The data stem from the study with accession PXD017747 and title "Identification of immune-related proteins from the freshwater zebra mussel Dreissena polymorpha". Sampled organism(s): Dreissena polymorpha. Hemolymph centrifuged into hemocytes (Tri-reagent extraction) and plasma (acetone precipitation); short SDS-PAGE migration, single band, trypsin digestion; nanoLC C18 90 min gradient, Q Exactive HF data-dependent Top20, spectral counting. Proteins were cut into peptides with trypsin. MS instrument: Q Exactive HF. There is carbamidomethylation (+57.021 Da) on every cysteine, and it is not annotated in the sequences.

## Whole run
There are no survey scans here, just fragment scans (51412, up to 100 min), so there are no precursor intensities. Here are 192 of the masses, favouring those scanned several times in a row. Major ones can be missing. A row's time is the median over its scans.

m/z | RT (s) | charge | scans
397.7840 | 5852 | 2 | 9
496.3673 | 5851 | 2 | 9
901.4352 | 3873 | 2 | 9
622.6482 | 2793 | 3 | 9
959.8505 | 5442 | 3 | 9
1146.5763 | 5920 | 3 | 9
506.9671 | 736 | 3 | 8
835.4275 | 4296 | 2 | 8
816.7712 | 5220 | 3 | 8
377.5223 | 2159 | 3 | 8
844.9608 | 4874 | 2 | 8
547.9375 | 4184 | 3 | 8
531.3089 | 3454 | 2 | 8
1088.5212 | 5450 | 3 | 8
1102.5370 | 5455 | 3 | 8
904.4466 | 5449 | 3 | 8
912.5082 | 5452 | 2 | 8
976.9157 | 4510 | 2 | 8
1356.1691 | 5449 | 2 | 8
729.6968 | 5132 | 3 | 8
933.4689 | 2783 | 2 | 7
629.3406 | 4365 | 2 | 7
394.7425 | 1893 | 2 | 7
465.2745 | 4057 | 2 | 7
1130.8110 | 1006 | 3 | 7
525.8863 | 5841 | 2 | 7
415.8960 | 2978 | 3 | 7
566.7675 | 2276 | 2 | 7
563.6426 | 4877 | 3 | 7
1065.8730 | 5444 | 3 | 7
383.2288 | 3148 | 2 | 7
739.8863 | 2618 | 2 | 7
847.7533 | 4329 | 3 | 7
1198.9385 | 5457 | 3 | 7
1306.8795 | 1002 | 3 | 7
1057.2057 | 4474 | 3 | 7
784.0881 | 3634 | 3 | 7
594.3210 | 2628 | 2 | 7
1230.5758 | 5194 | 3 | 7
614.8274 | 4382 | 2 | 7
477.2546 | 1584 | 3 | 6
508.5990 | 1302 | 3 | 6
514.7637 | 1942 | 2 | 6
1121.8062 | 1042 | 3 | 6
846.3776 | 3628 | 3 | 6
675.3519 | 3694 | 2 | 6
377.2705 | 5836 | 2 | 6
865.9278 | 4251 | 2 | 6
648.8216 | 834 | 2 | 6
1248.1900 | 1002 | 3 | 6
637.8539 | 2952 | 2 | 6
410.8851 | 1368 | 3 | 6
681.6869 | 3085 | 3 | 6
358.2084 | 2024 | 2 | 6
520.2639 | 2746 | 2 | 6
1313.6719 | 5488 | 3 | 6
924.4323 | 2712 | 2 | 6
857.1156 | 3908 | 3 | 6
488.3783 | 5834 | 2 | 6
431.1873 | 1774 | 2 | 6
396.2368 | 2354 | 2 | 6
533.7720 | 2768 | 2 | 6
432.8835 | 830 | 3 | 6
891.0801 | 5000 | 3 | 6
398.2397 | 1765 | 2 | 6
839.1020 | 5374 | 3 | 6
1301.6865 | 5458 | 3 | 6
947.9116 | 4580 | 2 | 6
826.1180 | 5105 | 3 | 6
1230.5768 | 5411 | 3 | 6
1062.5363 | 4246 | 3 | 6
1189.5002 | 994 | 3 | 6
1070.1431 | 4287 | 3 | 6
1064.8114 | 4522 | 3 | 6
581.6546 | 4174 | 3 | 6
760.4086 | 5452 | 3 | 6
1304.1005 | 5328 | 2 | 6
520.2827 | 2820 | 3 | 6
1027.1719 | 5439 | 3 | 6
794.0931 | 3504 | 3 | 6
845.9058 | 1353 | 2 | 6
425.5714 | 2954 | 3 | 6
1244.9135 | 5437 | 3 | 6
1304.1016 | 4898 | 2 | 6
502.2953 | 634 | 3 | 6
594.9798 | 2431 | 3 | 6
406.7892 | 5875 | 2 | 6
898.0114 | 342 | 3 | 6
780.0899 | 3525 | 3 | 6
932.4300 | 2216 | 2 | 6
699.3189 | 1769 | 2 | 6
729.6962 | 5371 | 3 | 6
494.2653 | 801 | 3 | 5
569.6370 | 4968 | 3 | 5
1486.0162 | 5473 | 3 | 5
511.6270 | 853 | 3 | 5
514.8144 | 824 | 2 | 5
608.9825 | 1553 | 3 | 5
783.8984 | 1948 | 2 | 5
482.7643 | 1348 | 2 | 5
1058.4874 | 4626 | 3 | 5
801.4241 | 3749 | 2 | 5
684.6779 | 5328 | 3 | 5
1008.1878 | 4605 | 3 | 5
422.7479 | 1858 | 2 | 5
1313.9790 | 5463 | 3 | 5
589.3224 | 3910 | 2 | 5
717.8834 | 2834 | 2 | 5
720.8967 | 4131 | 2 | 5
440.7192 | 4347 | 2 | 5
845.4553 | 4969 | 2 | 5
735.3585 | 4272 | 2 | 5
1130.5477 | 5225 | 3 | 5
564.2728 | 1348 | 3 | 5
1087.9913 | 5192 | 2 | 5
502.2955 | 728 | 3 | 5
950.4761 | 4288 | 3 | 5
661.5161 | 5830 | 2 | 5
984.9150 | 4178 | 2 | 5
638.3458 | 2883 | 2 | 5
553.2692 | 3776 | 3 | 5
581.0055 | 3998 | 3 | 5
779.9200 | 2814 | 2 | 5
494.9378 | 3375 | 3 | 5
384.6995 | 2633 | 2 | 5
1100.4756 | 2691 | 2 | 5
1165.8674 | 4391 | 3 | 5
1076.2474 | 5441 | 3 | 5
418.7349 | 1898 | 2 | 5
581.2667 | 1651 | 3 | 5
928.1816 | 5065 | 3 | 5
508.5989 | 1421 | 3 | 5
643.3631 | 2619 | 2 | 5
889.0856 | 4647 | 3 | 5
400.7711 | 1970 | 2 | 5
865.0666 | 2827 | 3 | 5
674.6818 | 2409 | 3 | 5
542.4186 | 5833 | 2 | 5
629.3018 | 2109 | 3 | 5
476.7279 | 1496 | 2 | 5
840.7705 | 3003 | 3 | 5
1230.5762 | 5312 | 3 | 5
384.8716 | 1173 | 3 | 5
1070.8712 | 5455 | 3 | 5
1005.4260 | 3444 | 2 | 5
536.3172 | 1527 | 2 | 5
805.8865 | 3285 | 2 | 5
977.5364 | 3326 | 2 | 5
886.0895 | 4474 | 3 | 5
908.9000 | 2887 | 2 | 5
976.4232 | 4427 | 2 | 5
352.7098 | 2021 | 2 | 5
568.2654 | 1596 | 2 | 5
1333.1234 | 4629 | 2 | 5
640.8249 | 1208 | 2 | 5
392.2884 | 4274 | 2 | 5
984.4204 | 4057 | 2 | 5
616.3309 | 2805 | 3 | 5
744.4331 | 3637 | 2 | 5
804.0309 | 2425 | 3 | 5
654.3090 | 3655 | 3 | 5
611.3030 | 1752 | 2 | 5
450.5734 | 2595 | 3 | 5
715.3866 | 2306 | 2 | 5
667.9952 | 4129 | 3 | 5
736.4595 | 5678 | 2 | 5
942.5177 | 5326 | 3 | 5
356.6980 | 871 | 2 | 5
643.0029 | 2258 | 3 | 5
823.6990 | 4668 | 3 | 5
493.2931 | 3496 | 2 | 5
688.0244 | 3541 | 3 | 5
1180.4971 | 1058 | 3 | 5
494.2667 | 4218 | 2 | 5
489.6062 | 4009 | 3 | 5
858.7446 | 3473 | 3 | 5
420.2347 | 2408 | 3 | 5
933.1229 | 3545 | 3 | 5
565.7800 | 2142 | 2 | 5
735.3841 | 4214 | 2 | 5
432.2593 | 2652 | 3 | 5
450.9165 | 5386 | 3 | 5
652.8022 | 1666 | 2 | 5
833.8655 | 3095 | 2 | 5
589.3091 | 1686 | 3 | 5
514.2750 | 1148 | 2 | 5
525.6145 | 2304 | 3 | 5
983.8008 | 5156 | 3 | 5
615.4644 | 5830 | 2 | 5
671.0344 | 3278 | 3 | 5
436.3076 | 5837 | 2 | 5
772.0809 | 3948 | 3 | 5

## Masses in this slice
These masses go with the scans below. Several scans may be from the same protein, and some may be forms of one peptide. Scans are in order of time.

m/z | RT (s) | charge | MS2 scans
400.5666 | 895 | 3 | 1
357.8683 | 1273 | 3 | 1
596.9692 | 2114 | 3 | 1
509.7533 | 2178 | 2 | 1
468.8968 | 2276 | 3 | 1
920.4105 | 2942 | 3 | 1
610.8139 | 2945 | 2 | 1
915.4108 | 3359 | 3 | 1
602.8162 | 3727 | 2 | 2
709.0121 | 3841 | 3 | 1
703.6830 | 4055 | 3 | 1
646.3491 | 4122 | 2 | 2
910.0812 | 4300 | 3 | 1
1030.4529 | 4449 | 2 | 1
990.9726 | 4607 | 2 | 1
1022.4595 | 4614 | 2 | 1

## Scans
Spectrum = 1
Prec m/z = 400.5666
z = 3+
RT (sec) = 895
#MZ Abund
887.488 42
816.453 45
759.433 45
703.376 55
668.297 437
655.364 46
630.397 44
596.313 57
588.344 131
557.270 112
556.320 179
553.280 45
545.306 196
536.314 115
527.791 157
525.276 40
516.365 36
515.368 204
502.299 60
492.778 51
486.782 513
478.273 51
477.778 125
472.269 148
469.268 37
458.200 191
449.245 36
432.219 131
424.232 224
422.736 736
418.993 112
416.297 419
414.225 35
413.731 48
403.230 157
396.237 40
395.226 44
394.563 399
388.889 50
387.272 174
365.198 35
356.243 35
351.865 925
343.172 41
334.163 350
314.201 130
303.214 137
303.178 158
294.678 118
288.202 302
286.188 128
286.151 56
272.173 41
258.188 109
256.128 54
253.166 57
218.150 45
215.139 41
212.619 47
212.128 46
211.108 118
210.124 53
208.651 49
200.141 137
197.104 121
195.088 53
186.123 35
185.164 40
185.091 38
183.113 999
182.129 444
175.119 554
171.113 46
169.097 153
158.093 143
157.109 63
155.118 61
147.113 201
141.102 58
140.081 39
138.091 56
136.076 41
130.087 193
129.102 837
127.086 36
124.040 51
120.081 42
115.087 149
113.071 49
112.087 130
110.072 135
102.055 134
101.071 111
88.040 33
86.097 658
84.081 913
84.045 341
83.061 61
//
Peaks accounted for: 84.05 imm. E-H2O; 84.08 imm. K-NH3; 86.10 imm. L/I; 88.04 imm. D; 101.07 a1; 102.06 imm. E; 112.09 imm. R-NH3; 129.10 y1-H2O; 130.09 y1-NH3; 147.11 y1; 200.14 a2; 208.65 y3++; 210.12 b2-H2O; 211.11 b2-NH3; 212.13 b4-H2O++; 212.62 b4-NH3++; 258.19 y4++; 286.19 y2-NH3; 303.21 y2; 334.16 b6-H2O++; 343.17 b6++; 394.56 parent-H2O+++; 416.30 y3; 424.23 b4-NH3; 449.25 b8++; 458.20 internal GRED; 477.78 y8-H2O++; 478.27 y8-NH3++; 486.78 y8++; 515.37 y4; 536.31 y9++; 553.28 b5-NH3; 630.40 y5; 668.30 b6-NH3; 759.43 y6
Potential peptides:
  QVGREDVIRK, 99%

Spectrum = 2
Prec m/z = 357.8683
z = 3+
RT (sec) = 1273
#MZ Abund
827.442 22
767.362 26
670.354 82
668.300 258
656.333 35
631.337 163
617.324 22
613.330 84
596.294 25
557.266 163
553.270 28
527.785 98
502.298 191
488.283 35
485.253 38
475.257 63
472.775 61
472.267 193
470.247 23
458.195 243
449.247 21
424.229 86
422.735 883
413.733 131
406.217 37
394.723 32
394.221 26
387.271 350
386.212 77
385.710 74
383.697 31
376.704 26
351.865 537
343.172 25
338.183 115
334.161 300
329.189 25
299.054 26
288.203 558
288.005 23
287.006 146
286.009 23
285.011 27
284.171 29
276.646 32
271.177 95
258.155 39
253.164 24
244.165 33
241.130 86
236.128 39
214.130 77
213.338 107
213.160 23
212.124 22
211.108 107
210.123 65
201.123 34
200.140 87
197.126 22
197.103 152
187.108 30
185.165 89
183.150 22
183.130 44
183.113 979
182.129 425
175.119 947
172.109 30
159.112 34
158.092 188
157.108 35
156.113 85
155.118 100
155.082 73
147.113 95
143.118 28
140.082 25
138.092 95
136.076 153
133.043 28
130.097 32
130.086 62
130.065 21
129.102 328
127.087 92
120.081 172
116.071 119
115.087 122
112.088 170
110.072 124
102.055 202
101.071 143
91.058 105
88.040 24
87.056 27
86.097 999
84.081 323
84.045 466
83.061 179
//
Compared with scan 1, this peptide measures about 128.09 Da lighter. Recurring here: that scan's b6++ and b8++. Moved by the same mass: that scan's y2 to 175.12 (y1 here), y3 to 288.20 (y2 here), y4 to 387.27 (y3 here), y5 to 502.30 (y4 here), y6 to 631.34 (y5 here).
Peaks accounted for: 84.05 imm. E-H2O; 86.10 imm. L/I; 88.04 imm. D; 101.07 a1; 102.06 imm. E; 112.09 imm. R-NH3; 157.11 y1-H2O; 158.09 y1-NH3; 175.12 y1; 185.17 internal VI-CO; 200.14 a2; 210.12 b2-H2O; 211.11 b2-NH3; 212.12 b4-H2O++; 213.16 internal VI; 214.13 internal GR; 271.18 y2-NH3; 276.65 b5-H2O++; 288.20 y2; 334.16 b6-H2O++; 343.17 b6++; 351.87 parent-H2O+++; 383.70 b7-H2O++; 385.71 y6-NH3++; 387.27 y3; 394.22 y6++; 413.73 y7-H2O++; 422.74 y7++; 424.23 b4-NH3; 449.25 b8++; 472.27 y8++; 502.30 y4; 553.27 b5-NH3; 613.33 y5-H2O; 631.34 y5; 668.30 b6-NH3; 767.36 b7-NH3; 827.44 y7-NH3
Potential peptides:
  QVGREDVIR, 99%

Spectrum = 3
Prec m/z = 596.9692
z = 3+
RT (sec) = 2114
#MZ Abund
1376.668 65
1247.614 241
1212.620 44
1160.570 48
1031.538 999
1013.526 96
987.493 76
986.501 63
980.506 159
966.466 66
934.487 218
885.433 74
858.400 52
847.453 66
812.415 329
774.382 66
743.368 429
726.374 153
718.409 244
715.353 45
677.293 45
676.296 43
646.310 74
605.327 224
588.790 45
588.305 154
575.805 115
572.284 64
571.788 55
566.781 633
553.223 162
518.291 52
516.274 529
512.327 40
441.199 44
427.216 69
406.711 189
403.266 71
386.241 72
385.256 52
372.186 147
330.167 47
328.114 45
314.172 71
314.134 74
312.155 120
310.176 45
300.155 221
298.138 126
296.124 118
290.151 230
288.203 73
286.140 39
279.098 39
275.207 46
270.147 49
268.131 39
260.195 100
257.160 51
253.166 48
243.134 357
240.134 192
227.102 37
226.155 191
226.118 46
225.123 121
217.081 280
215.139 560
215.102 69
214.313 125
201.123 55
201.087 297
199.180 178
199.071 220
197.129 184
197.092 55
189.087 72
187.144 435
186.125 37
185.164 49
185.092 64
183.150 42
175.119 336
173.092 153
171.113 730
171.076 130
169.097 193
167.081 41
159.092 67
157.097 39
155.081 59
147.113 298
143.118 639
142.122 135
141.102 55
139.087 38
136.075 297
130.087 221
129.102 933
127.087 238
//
Peaks accounted for: 129.10 y1-H2O; 130.09 y1-NH3; 143.12 a2; 147.11 y1; 171.11 b2; 275.21 y2; 296.12 internal SEP-H2O; 300.16 b3; 312.16 internal LES-H2O; 314.13 internal SEP; 314.17 internal AEL; 330.17 internal LES; 372.19 internal DQK; 385.26 y3-H2O; 386.24 y3-NH3; 403.27 y3; 427.22 internal PSEL; 516.27 y9++; 518.29 y4; 571.79 y10-H2O++; 572.28 y10-NH3++; 588.31 y5-NH3; 605.33 y5; 718.41 y6; 847.45 y7; 934.49 y8; 1013.53 y9-H2O; 1031.54 y9; 1160.57 y10; 1247.61 y11; 1376.67 y12
Potential peptides:
  VAELESEPSELSDQKK, 99%

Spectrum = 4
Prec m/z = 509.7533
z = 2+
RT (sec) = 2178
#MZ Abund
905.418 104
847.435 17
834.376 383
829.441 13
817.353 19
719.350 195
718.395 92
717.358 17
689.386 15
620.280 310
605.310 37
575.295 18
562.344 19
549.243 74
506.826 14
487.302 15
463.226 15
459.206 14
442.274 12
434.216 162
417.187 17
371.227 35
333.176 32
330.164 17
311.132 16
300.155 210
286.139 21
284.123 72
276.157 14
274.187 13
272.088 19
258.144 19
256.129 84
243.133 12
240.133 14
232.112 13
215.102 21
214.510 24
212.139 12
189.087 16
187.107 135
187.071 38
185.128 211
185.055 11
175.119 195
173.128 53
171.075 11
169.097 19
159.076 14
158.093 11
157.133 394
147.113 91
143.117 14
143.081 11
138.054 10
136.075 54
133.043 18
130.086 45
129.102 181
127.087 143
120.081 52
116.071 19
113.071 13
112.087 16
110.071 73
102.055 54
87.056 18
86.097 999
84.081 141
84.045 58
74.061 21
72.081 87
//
Peaks accounted for: 72.08 imm. V; 86.10 imm. L/I; 112.09 imm. R-NH3; 133.04 imm. C(cam); 157.13 a2; 158.09 y1-NH3; 159.08 internal AD-CO; 175.12 y1; 185.13 b2; 187.07 internal AD; 187.11 internal DV-CO; 215.10 internal DV; 274.19 y2; 286.14 internal ADV; 300.16 b3; 417.19 y3-NH3; 434.22 y3; 549.24 y4; 620.28 y5; 719.35 y6; 817.35 y7-NH3; 834.38 y7; 905.42 y8
Potential peptides:
  LADVADCVR, 99%

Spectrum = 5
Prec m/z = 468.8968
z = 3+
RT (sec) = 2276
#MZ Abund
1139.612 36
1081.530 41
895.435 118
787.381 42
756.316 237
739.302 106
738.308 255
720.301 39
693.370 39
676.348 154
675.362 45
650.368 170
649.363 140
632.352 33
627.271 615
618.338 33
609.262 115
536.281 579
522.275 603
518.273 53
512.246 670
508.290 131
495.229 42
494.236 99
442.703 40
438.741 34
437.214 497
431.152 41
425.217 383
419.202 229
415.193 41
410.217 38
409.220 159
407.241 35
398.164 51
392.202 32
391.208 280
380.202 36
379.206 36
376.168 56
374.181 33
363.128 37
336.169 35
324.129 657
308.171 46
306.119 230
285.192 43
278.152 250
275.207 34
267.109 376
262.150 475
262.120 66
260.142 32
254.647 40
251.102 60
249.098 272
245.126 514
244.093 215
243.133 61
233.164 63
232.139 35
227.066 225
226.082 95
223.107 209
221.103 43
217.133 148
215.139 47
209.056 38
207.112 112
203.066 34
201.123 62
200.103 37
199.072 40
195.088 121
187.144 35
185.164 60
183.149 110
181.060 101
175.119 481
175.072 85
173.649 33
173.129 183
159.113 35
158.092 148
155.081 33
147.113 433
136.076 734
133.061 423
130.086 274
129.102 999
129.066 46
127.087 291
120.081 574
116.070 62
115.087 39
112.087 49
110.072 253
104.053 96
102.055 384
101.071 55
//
Peaks accounted for: 102.06 a1; 110.07 imm. H; 112.09 imm. R-NH3; 136.08 imm. Y; 158.09 y1-NH3; 175.07 internal DS-CO; 175.12 y1; 195.09 internal HG; 203.07 internal DS; 215.14 internal LE-CO; 223.11 internal SY-CO; 243.13 internal LE; 245.13 y2-NH3; 249.10 b2-H2O; 251.10 internal SY; 262.15 y2; 267.11 b2; 306.12 b3-H2O; 308.17 internal HGI; 324.13 b3; 407.24 internal HGIV; 409.22 a4; 419.20 b4-H2O; 425.22 y3; 437.21 b4; 494.24 y4-H2O; 508.29 a5; 512.25 y4; 518.27 b5-H2O; 536.28 b5; 609.26 y5-H2O; 627.27 y5; 649.36 b6; 738.31 y6-H2O; 756.32 y6
Potential peptides:
  EHGIVLEDSYSR, 99%

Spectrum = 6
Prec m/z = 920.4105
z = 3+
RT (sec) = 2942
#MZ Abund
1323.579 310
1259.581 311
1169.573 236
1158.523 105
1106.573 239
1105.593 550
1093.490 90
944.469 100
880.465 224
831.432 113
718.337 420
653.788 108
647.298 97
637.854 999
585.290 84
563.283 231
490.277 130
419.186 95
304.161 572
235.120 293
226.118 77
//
Peaks accounted for: 304.16 y2; 419.19 y3; 490.28 b5; 647.30 y5; 653.79 y11-NH3++; 718.34 y6; 831.43 y7; 1093.49 y9; 1158.52 y10-CH4SO; 1259.58 y11-CH4SO; 1323.58 b13
Potential peptides:
  IAPHAPSEGDNM(+15.99)SITEDM(+15.99)IAEVDER, 90%

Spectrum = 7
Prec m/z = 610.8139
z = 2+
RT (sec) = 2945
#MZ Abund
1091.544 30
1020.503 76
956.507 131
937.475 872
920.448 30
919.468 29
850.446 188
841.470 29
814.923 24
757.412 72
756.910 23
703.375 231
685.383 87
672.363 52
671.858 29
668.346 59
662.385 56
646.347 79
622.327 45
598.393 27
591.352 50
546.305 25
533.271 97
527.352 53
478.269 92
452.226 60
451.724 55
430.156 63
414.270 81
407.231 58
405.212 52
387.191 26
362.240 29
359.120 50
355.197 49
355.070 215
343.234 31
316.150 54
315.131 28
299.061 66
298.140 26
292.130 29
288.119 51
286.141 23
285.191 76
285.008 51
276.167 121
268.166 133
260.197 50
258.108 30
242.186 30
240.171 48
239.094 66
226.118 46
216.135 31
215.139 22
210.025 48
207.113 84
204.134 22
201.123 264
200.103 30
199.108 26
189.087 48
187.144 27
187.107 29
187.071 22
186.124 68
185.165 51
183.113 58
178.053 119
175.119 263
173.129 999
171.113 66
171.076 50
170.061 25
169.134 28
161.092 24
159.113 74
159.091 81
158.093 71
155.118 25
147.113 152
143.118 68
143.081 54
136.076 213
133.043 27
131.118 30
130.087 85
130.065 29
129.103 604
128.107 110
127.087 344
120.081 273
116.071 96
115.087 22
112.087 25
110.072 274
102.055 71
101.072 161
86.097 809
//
Peaks accounted for: 86.10 imm. L/I; 101.07 imm. Q; 129.10 y1-H2O; 130.09 y1-NH3; 147.11 y1; 173.13 a2; 183.11 b2-H2O; 201.12 b2; 242.19 y2-H2O; 260.20 y2; 298.14 b3-H2O; 315.13 internal DQA; 316.15 b3; 343.23 y3-CH4SO; 359.12 internal DDQ; 407.23 y3; 414.27 y4-CH4SO; 430.16 internal DDQA; 478.27 y4; 527.35 y5-CH4SO; 591.35 y5; 598.39 y6-CH4SO; 662.39 y6; 956.51 y9-CH4SO; 1020.50 y9
Potential peptides:
  TVDDQALAM(+15.99)LK, 99%

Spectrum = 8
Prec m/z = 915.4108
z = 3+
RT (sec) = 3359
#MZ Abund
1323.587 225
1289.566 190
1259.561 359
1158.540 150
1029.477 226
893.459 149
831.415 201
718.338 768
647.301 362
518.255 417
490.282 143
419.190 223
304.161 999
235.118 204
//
Peaks accounted for: 235.12 internal PH; 304.16 y2; 419.19 y3; 490.28 b5; 518.26 y4; 647.30 y5; 718.34 y6; 831.42 y7; 1289.57 b13-H2O; 1323.59 y11
Potential peptides:
  IAPHAPSEGDNMSITEDM(+15.99)IAEVDER isolated at M+1, 80%
  IAPHAPSEGDNM(+15.99)SITEDMIAEVDER isolated at M+1, 5%
  another sequence or form, 15%
These differ only in where the modification sits.

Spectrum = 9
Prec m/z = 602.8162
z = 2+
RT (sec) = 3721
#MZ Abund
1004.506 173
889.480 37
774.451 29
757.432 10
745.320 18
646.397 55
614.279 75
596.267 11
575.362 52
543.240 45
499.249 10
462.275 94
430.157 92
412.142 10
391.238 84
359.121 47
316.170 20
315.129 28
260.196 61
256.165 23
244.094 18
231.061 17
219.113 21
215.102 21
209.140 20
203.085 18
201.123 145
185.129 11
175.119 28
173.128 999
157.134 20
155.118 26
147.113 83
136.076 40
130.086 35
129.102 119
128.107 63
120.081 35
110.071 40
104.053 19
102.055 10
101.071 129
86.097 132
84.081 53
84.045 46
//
Relative to scan 7, this peptide measures about 16.00 Da lighter. Recurring here: scan 7's b2, y1 and y2. Shifted by that mass: scan 7's y3 to 391.24, y4 to 462.28, y5 to 575.36, y6 to 646.40, y9 to 1004.51.
Peaks accounted for: 84.05 imm. Q-NH3; 84.08 imm. K-NH3; 86.10 imm. L/I; 101.07 imm. Q; 104.05 imm. M; 129.10 y1-H2O; 130.09 y1-NH3; 147.11 y1; 157.13 internal AL-CO; 173.13 a2; 185.13 internal AL; 201.12 b2; 203.09 internal AM; 215.10 internal VD; 231.06 internal DD; 244.09 internal DQ; 256.17 internal ALA; 260.20 y2; 315.13 internal DQA; 316.17 internal LAM; 359.12 internal DDQ; 391.24 y3; 430.16 internal DDQA; 462.28 y4; 575.36 y5; 646.40 y6; 757.43 y7-NH3; 774.45 y7; 889.48 y8; 1004.51 y9
Potential peptides:
  TVDDQALAMLK, 99%

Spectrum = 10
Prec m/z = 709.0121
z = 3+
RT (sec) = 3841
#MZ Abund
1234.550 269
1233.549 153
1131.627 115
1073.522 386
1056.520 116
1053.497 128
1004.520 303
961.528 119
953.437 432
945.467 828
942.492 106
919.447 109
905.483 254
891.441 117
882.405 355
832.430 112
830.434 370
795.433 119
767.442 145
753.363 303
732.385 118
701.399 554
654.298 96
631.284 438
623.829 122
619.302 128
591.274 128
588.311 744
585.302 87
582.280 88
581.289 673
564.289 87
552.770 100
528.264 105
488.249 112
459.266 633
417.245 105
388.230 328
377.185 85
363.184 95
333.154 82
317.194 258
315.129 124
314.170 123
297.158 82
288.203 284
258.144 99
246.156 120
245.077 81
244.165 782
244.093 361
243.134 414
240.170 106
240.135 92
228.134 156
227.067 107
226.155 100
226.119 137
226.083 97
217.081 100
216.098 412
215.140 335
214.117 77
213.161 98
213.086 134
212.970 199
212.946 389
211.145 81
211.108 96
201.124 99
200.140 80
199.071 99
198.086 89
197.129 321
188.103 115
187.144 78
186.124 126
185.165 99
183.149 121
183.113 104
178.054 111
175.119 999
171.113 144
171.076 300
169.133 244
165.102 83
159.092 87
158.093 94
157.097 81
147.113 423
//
Peaks accounted for: 158.09 y1-NH3; 175.12 y1; 214.12 internal AAA; 246.16 y2; 314.17 internal LEA; 317.19 y3; 377.19 b3; 388.23 y4; 459.27 y5; 528.26 y10-H2O++; 582.28 b10-NH3++; 588.31 y6; 654.30 b5; 701.40 y7; 753.36 b6; 830.43 y8; 882.41 b7; 945.47 y9; 953.44 b8; 1073.52 y10
Potential peptides:
  KTM(+15.99)YNVEAVQDELEAAAAR, 99%

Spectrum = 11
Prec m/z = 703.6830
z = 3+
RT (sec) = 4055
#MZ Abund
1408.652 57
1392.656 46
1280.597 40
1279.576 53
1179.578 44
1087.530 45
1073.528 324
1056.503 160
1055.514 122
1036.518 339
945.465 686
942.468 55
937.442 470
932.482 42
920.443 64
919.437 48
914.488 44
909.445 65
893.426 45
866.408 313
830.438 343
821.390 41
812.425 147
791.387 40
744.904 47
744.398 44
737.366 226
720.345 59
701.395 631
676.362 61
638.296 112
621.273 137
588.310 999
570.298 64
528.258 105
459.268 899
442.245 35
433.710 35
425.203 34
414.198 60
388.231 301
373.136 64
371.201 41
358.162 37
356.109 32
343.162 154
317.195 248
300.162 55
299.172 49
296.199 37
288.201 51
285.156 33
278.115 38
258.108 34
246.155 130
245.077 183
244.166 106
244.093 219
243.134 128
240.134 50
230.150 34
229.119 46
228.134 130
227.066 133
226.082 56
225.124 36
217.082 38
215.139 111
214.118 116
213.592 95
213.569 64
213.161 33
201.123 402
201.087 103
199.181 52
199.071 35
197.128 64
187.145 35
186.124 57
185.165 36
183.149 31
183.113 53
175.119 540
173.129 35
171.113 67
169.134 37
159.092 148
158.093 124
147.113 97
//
Against scan 10, the neutral mass is about 15.99 Da lighter. The peaks in common include that scan's y3, y4, y5, y6, y7, y8, y9 and y10. Shifted by that mass: scan 10's b5 to 638.30, b6 to 737.37, b7 to 866.41, b8 to 937.44.
Peaks accounted for: 158.09 y1-NH3; 171.11 internal AV; 175.12 y1; 186.12 internal NV-CO; 201.09 internal EA; 201.12 internal VE-CO; 214.12 internal NV; 215.14 internal EL-CO; 217.08 internal DE-CO; 225.12 internal EL-H2O; 227.07 internal DE-H2O; 228.13 internal VQ; 229.12 internal VE; 230.15 b2; 243.13 internal EL; 244.09 internal QD; 245.08 internal DE; 246.16 y2; 278.12 internal YN; 285.16 internal AAAA; 299.17 internal AVQ; 300.16 y3-NH3; 317.20 y3; 343.16 internal NVE; 358.16 internal DEL; 371.20 y4-NH3; 373.14 internal QDE; 388.23 y4; 414.20 internal NVEA; 433.71 b7++; 442.25 y5-NH3; 459.27 y5; 528.26 y10-H2O++; 570.30 y6-H2O; 588.31 y6; 621.27 b5-NH3; 638.30 b5; 701.40 y7; 720.35 b6-NH3; 737.37 b6; 812.43 y8-H2O; 830.44 y8; 866.41 b7; 909.45 a8; 919.44 b8-H2O; 937.44 b8; 945.47 y9; 1036.52 b9; 1055.51 y10-H2O; 1056.50 y10-NH3; 1073.53 y10; 1408.65 b12
Potential peptides:
  KTMYNVEAVQDELEAAAAR, 99%

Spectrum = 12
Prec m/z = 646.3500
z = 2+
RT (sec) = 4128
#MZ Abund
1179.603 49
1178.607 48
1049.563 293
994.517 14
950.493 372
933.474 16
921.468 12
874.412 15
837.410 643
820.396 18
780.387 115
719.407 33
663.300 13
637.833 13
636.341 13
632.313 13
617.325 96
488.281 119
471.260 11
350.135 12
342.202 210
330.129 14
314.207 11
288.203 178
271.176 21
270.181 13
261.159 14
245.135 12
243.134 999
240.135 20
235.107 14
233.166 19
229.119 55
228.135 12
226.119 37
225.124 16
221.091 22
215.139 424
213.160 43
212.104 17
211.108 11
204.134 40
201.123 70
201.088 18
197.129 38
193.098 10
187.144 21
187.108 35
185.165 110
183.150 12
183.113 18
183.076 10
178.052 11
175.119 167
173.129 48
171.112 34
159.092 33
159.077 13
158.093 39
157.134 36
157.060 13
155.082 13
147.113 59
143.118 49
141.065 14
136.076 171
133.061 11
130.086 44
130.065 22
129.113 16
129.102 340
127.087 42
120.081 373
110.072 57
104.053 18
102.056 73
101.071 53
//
Peaks accounted for: 102.06 imm. E; 129.11 imm. R; 136.08 imm. Y; 143.12 internal LG-CO; 158.09 y1-NH3; 171.11 internal LG; 175.12 y1; 183.08 internal EA-H2O; 185.17 internal VL-CO; 193.10 internal GY-CO; 201.09 internal EA; 201.12 internal EV-CO; 211.11 internal EV-H2O; 213.16 internal VL; 215.14 a2; 221.09 internal GY; 225.12 b2-H2O; 229.12 internal EV; 243.13 b2; 270.18 internal VLG; 271.18 y2-NH3; 288.20 y2; 314.21 a3; 330.13 internal EAE; 342.20 b3; 350.14 internal GYE; 471.26 y4-NH3; 488.28 y4; 617.33 y5; 637.83 parent-NH3++; 780.39 y6; 837.41 y7; 933.47 y8-NH3; 950.49 y8; 1049.56 y9; 1178.61 y10; 1179.60 y10 isotope
Potential peptides:
  IEVLGYEAELR, 99%

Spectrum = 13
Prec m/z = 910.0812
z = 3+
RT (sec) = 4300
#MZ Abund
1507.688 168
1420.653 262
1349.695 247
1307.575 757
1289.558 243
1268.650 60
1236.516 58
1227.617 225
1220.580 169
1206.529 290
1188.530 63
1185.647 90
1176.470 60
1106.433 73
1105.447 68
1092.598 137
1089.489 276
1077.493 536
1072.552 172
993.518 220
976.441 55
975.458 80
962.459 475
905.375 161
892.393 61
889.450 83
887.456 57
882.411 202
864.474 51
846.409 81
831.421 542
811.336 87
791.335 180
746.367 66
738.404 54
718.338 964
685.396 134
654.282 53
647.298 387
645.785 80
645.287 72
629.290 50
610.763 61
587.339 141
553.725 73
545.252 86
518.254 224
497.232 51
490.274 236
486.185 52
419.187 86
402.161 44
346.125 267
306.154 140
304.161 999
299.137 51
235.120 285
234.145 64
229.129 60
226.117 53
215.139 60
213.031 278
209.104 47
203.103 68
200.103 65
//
Peaks accounted for: 209.10 internal HA; 215.14 internal IT; 235.12 internal PH; 304.16 y2; 306.15 internal APH; 346.13 internal TED; 402.16 y3-NH3; 419.19 y3; 486.19 internal PSEGD; 490.27 b5; 518.25 y4; 545.25 b11++; 587.34 b6; 610.76 b12++; 629.29 y5-H2O; 645.29 b13-H2O++; 645.79 b13-NH3++; 647.30 y5; 654.28 b13++; 718.34 y6; 831.42 y7; 962.46 y8; 975.46 b10; 1077.49 y9; 1089.49 b11; 1188.53 y10-H2O; 1206.53 y10; 1289.56 b13-H2O; 1307.58 b13; 1420.65 b14; 1507.69 y13
Potential peptides:
  IAPHAPSEGDNMSITEDMIAEVDER isolated at M+1, 99%

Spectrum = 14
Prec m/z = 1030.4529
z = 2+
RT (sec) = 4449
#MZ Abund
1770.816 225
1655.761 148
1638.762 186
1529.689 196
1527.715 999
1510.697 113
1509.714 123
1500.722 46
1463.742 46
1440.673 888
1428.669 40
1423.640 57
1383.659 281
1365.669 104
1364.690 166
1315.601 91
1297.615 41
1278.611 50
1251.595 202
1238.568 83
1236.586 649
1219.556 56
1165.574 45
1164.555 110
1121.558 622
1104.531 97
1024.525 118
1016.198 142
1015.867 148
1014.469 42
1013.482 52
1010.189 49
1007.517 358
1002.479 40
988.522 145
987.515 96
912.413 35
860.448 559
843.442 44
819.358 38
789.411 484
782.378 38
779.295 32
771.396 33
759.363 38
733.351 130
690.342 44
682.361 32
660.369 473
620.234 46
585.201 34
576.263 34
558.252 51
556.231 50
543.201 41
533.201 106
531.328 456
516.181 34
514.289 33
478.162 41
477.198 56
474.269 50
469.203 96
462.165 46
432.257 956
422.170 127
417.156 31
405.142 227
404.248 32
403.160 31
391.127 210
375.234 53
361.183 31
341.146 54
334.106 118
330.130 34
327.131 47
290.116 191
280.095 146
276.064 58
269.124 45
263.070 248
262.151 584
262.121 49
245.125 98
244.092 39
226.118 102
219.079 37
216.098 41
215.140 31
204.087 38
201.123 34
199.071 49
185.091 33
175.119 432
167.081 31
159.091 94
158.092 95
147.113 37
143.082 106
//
Peaks accounted for: 143.08 b2; 158.09 y1-NH3; 175.12 y1; 201.12 internal IS; 216.10 internal QS; 219.08 internal AM(+15.99); 226.12 b3-CH4SO; 244.09 internal DQ; 245.13 y2-NH3; 262.12 a3; 262.15 y2; 263.07 internal M(+15.99)D; 290.12 b3; 330.13 internal AEE; 334.11 internal AM(+15.99)D; 341.15 b4-CH4SO; 375.23 y3; 391.13 internal M(+15.99)DQ; 405.14 b4; 432.26 y4; 462.17 internal AM(+15.99)DQ; 469.20 b5-CH4SO; 477.20 internal FAEE; 478.16 internal M(+15.99)DQS; 516.18 b5-NH3; 531.33 y5; 533.20 b5; 620.23 b6; 660.37 y6; 771.40 y7-H2O; 789.41 y7; 860.45 y8; 1007.52 y9; 1104.53 y10-NH3; 1121.56 y10; 1219.56 y11-NH3; 1236.59 y11; 1383.66 y12; 1423.64 y13-NH3; 1440.67 y13; 1527.72 y14; 1655.76 y15
Potential peptides:
  AAM(+15.99)DQSGFDNFAEEVGISR, 99%
Likely also present: CDVDIRKDLYANVVLSGGTTM(+15.99)FSGIADR [z=3] - 276.06 b2; 361.18 y3; 474.27 y4; 1278.61 b10; 1315.60 y13

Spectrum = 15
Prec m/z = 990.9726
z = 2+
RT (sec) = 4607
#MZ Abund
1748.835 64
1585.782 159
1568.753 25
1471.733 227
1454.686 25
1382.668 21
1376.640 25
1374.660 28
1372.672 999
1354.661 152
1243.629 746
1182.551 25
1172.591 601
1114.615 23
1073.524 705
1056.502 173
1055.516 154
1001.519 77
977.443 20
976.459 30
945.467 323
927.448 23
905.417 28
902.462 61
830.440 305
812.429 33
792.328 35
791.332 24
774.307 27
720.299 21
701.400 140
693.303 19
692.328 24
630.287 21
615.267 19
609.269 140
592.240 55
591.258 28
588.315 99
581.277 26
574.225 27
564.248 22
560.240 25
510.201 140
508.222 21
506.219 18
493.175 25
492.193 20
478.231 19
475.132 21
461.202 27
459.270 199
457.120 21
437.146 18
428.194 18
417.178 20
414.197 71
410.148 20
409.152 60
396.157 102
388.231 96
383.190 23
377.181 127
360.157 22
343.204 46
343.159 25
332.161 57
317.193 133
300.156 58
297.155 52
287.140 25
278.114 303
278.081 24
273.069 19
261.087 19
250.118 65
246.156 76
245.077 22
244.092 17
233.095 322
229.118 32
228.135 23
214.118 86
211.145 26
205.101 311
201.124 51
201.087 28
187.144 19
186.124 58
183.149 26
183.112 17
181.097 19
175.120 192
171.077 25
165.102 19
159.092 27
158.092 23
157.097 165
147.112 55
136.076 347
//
Compared with scan 11, the neutral mass is about 128.10 Da lighter. Recurring here: scan 11's y3, y4, y5, y6, y7, y8, y9 and y10. Shifted by that mass: that scan's b5 to 510.20 (b4 here), b6 to 609.27 (b5 here).
Peaks accounted for: 136.08 imm. Y; 158.09 y1-NH3; 175.12 y1; 186.12 internal NV-CO; 201.09 internal EA; 201.12 internal VE-CO; 205.10 a2; 214.12 internal NV; 228.14 internal VQ; 229.12 internal VE; 233.10 b2; 244.09 internal QD; 245.08 internal DE; 246.16 y2; 250.12 internal YN-CO; 278.11 internal YN; 300.16 internal VEA; 317.19 y3; 343.16 internal NVE; 377.18 internal YNV; 388.23 y4; 396.16 b3; 409.15 internal MYN; 414.20 internal NVEA; 459.27 y5; 492.19 b4-H2O; 493.18 b4-NH3; 508.22 internal MYNV; 510.20 b4; 581.28 a5; 588.32 y6; 591.26 b5-H2O; 592.24 b5-NH3; 609.27 b5; 701.40 y7; 720.30 b6-H2O; 791.33 b7-H2O; 792.33 b7-NH3; 812.43 y8-H2O; 830.44 y8; 927.45 y9-H2O; 945.47 y9; 1055.52 y10-H2O; 1056.50 y10-NH3; 1073.52 y10; 1172.59 y11; 1243.63 y12; 1354.66 y13-H2O; 1372.67 y13; 1471.73 y14; 1568.75 y15-NH3; 1585.78 y15; 1748.84 y16
Potential peptides:
  TMYNVEAVQDELEAAAAR, 99%

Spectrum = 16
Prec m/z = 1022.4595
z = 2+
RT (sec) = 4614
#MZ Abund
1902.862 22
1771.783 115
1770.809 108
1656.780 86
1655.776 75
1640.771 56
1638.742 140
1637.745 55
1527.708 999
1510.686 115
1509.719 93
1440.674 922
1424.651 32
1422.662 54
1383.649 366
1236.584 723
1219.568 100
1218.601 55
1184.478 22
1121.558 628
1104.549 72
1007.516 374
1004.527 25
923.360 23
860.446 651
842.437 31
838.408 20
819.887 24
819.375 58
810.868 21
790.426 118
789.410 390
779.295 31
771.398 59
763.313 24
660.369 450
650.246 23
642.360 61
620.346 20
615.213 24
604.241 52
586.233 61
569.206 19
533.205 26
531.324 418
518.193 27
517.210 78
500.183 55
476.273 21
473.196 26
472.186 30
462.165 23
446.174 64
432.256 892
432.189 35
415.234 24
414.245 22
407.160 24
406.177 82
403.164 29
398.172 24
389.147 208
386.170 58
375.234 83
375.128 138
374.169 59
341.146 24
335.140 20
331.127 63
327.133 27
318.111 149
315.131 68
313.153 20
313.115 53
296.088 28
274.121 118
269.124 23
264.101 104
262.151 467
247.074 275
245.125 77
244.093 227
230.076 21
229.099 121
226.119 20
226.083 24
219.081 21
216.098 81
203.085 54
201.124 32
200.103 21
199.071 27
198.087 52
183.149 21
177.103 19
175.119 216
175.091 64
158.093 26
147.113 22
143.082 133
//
Against scan 14, the neutral mass is about 15.99 Da lighter. Recurring here: that scan's y8, y9, y10, y11, y12, y13, y14 and y15. Shifted by that mass: scan 14's b4 to 389.15, b5 to 517.21, b6 to 604.24.
Peaks accounted for: 143.08 b2; 158.09 y1-NH3; 175.09 internal AM-CO; 175.12 y1; 198.09 internal QS-H2O; 201.12 internal IS; 203.09 internal AM; 216.10 internal QS; 219.08 internal MD-CO; 230.08 internal DN; 244.09 internal DQ; 245.13 y2-NH3; 247.07 internal MD; 262.15 y2; 274.12 b3; 313.12 internal DQS-H2O; 318.11 internal AMD; 331.13 internal DQS; 375.23 y3; 389.15 b4; 414.25 y4-H2O; 415.23 y4-NH3; 432.26 y4; 446.17 internal AMDQ; 462.17 internal MDQS; 500.18 b5-NH3; 517.21 b5; 531.32 y5; 586.23 b6-H2O; 604.24 b6; 642.36 y6-H2O; 660.37 y6; 771.40 y7-H2O; 789.41 y7; 819.38 y15-H2O++; 842.44 y8-H2O; 860.45 y8; 923.36 b9; 1007.52 y9; 1121.56 y10; 1184.48 b11; 1219.57 y11-NH3; 1236.58 y11; 1383.65 y12; 1422.66 y13-H2O; 1440.67 y13; 1510.69 y14-NH3; 1527.71 y14; 1637.75 y15-H2O; 1638.74 y15-NH3; 1655.78 y15; 1656.78 y15 isotope
Potential peptides:
  AAMDQSGFDNFAEEVGISR, 99%

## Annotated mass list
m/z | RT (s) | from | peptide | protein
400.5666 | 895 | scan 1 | QVGREDVIRK | Ankyrin (A0A9D4RI74)
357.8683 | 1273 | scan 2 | QVGREDVIR | Ankyrin (A0A9D4RI74)
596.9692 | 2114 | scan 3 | VAELESEPSELSDQKK | Ankyrin (A0A9D4RI74)
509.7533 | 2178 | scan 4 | LADVADCVR | Ankyrin (A0A9D4RI74)
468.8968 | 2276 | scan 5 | EHGIVLEDSYSR | Ankyrin (A0A9D4RI74)
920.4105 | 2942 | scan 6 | IAPHAPSEGDNM(+15.99)SITEDM(+15.99)IAEVDER | Ankyrin (A0A9D4RI74)
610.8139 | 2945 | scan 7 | TVDDQALAM(+15.99)LK | Ankyrin (A0A9D4RI74)
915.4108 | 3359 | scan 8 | IAPHAPSEGDNMSITEDM(+15.99)IAEVDER isolated at M+1 (site uncertain) | Ankyrin (A0A9D4RI74)
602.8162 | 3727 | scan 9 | TVDDQALAMLK | Ankyrin (A0A9D4RI74)
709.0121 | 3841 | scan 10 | KTM(+15.99)YNVEAVQDELEAAAAR | Ankyrin (A0A9D4RI74)
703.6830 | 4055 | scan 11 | KTMYNVEAVQDELEAAAAR | Ankyrin (A0A9D4RI74)
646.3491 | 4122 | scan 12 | IEVLGYEAELR | Ankyrin (A0A9D4RI74)
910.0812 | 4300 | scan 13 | IAPHAPSEGDNMSITEDMIAEVDER isolated at M+1 | Ankyrin (A0A9D4RI74)
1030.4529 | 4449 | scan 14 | AAM(+15.99)DQSGFDNFAEEVGISR | Ankyrin (A0A9D4RI74)
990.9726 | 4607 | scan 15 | TMYNVEAVQDELEAAAAR | Ankyrin (A0A9D4RI74)
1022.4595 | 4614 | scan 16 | AAMDQSGFDNFAEEVGISR | Ankyrin (A0A9D4RI74)

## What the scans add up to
- Scans 1, 2, 3, 4, 5, 6, 7, 8, 9, 10, 11, 12, 13, 14, 15 and 16: 11 peptides of Ankyrin (DPMN_032705, A0A9D4RI74). These scans cover residues 498-509, 514-522, 548-558, 579-625, 666-690, 693-708 and 764-774 of its 1336 residues.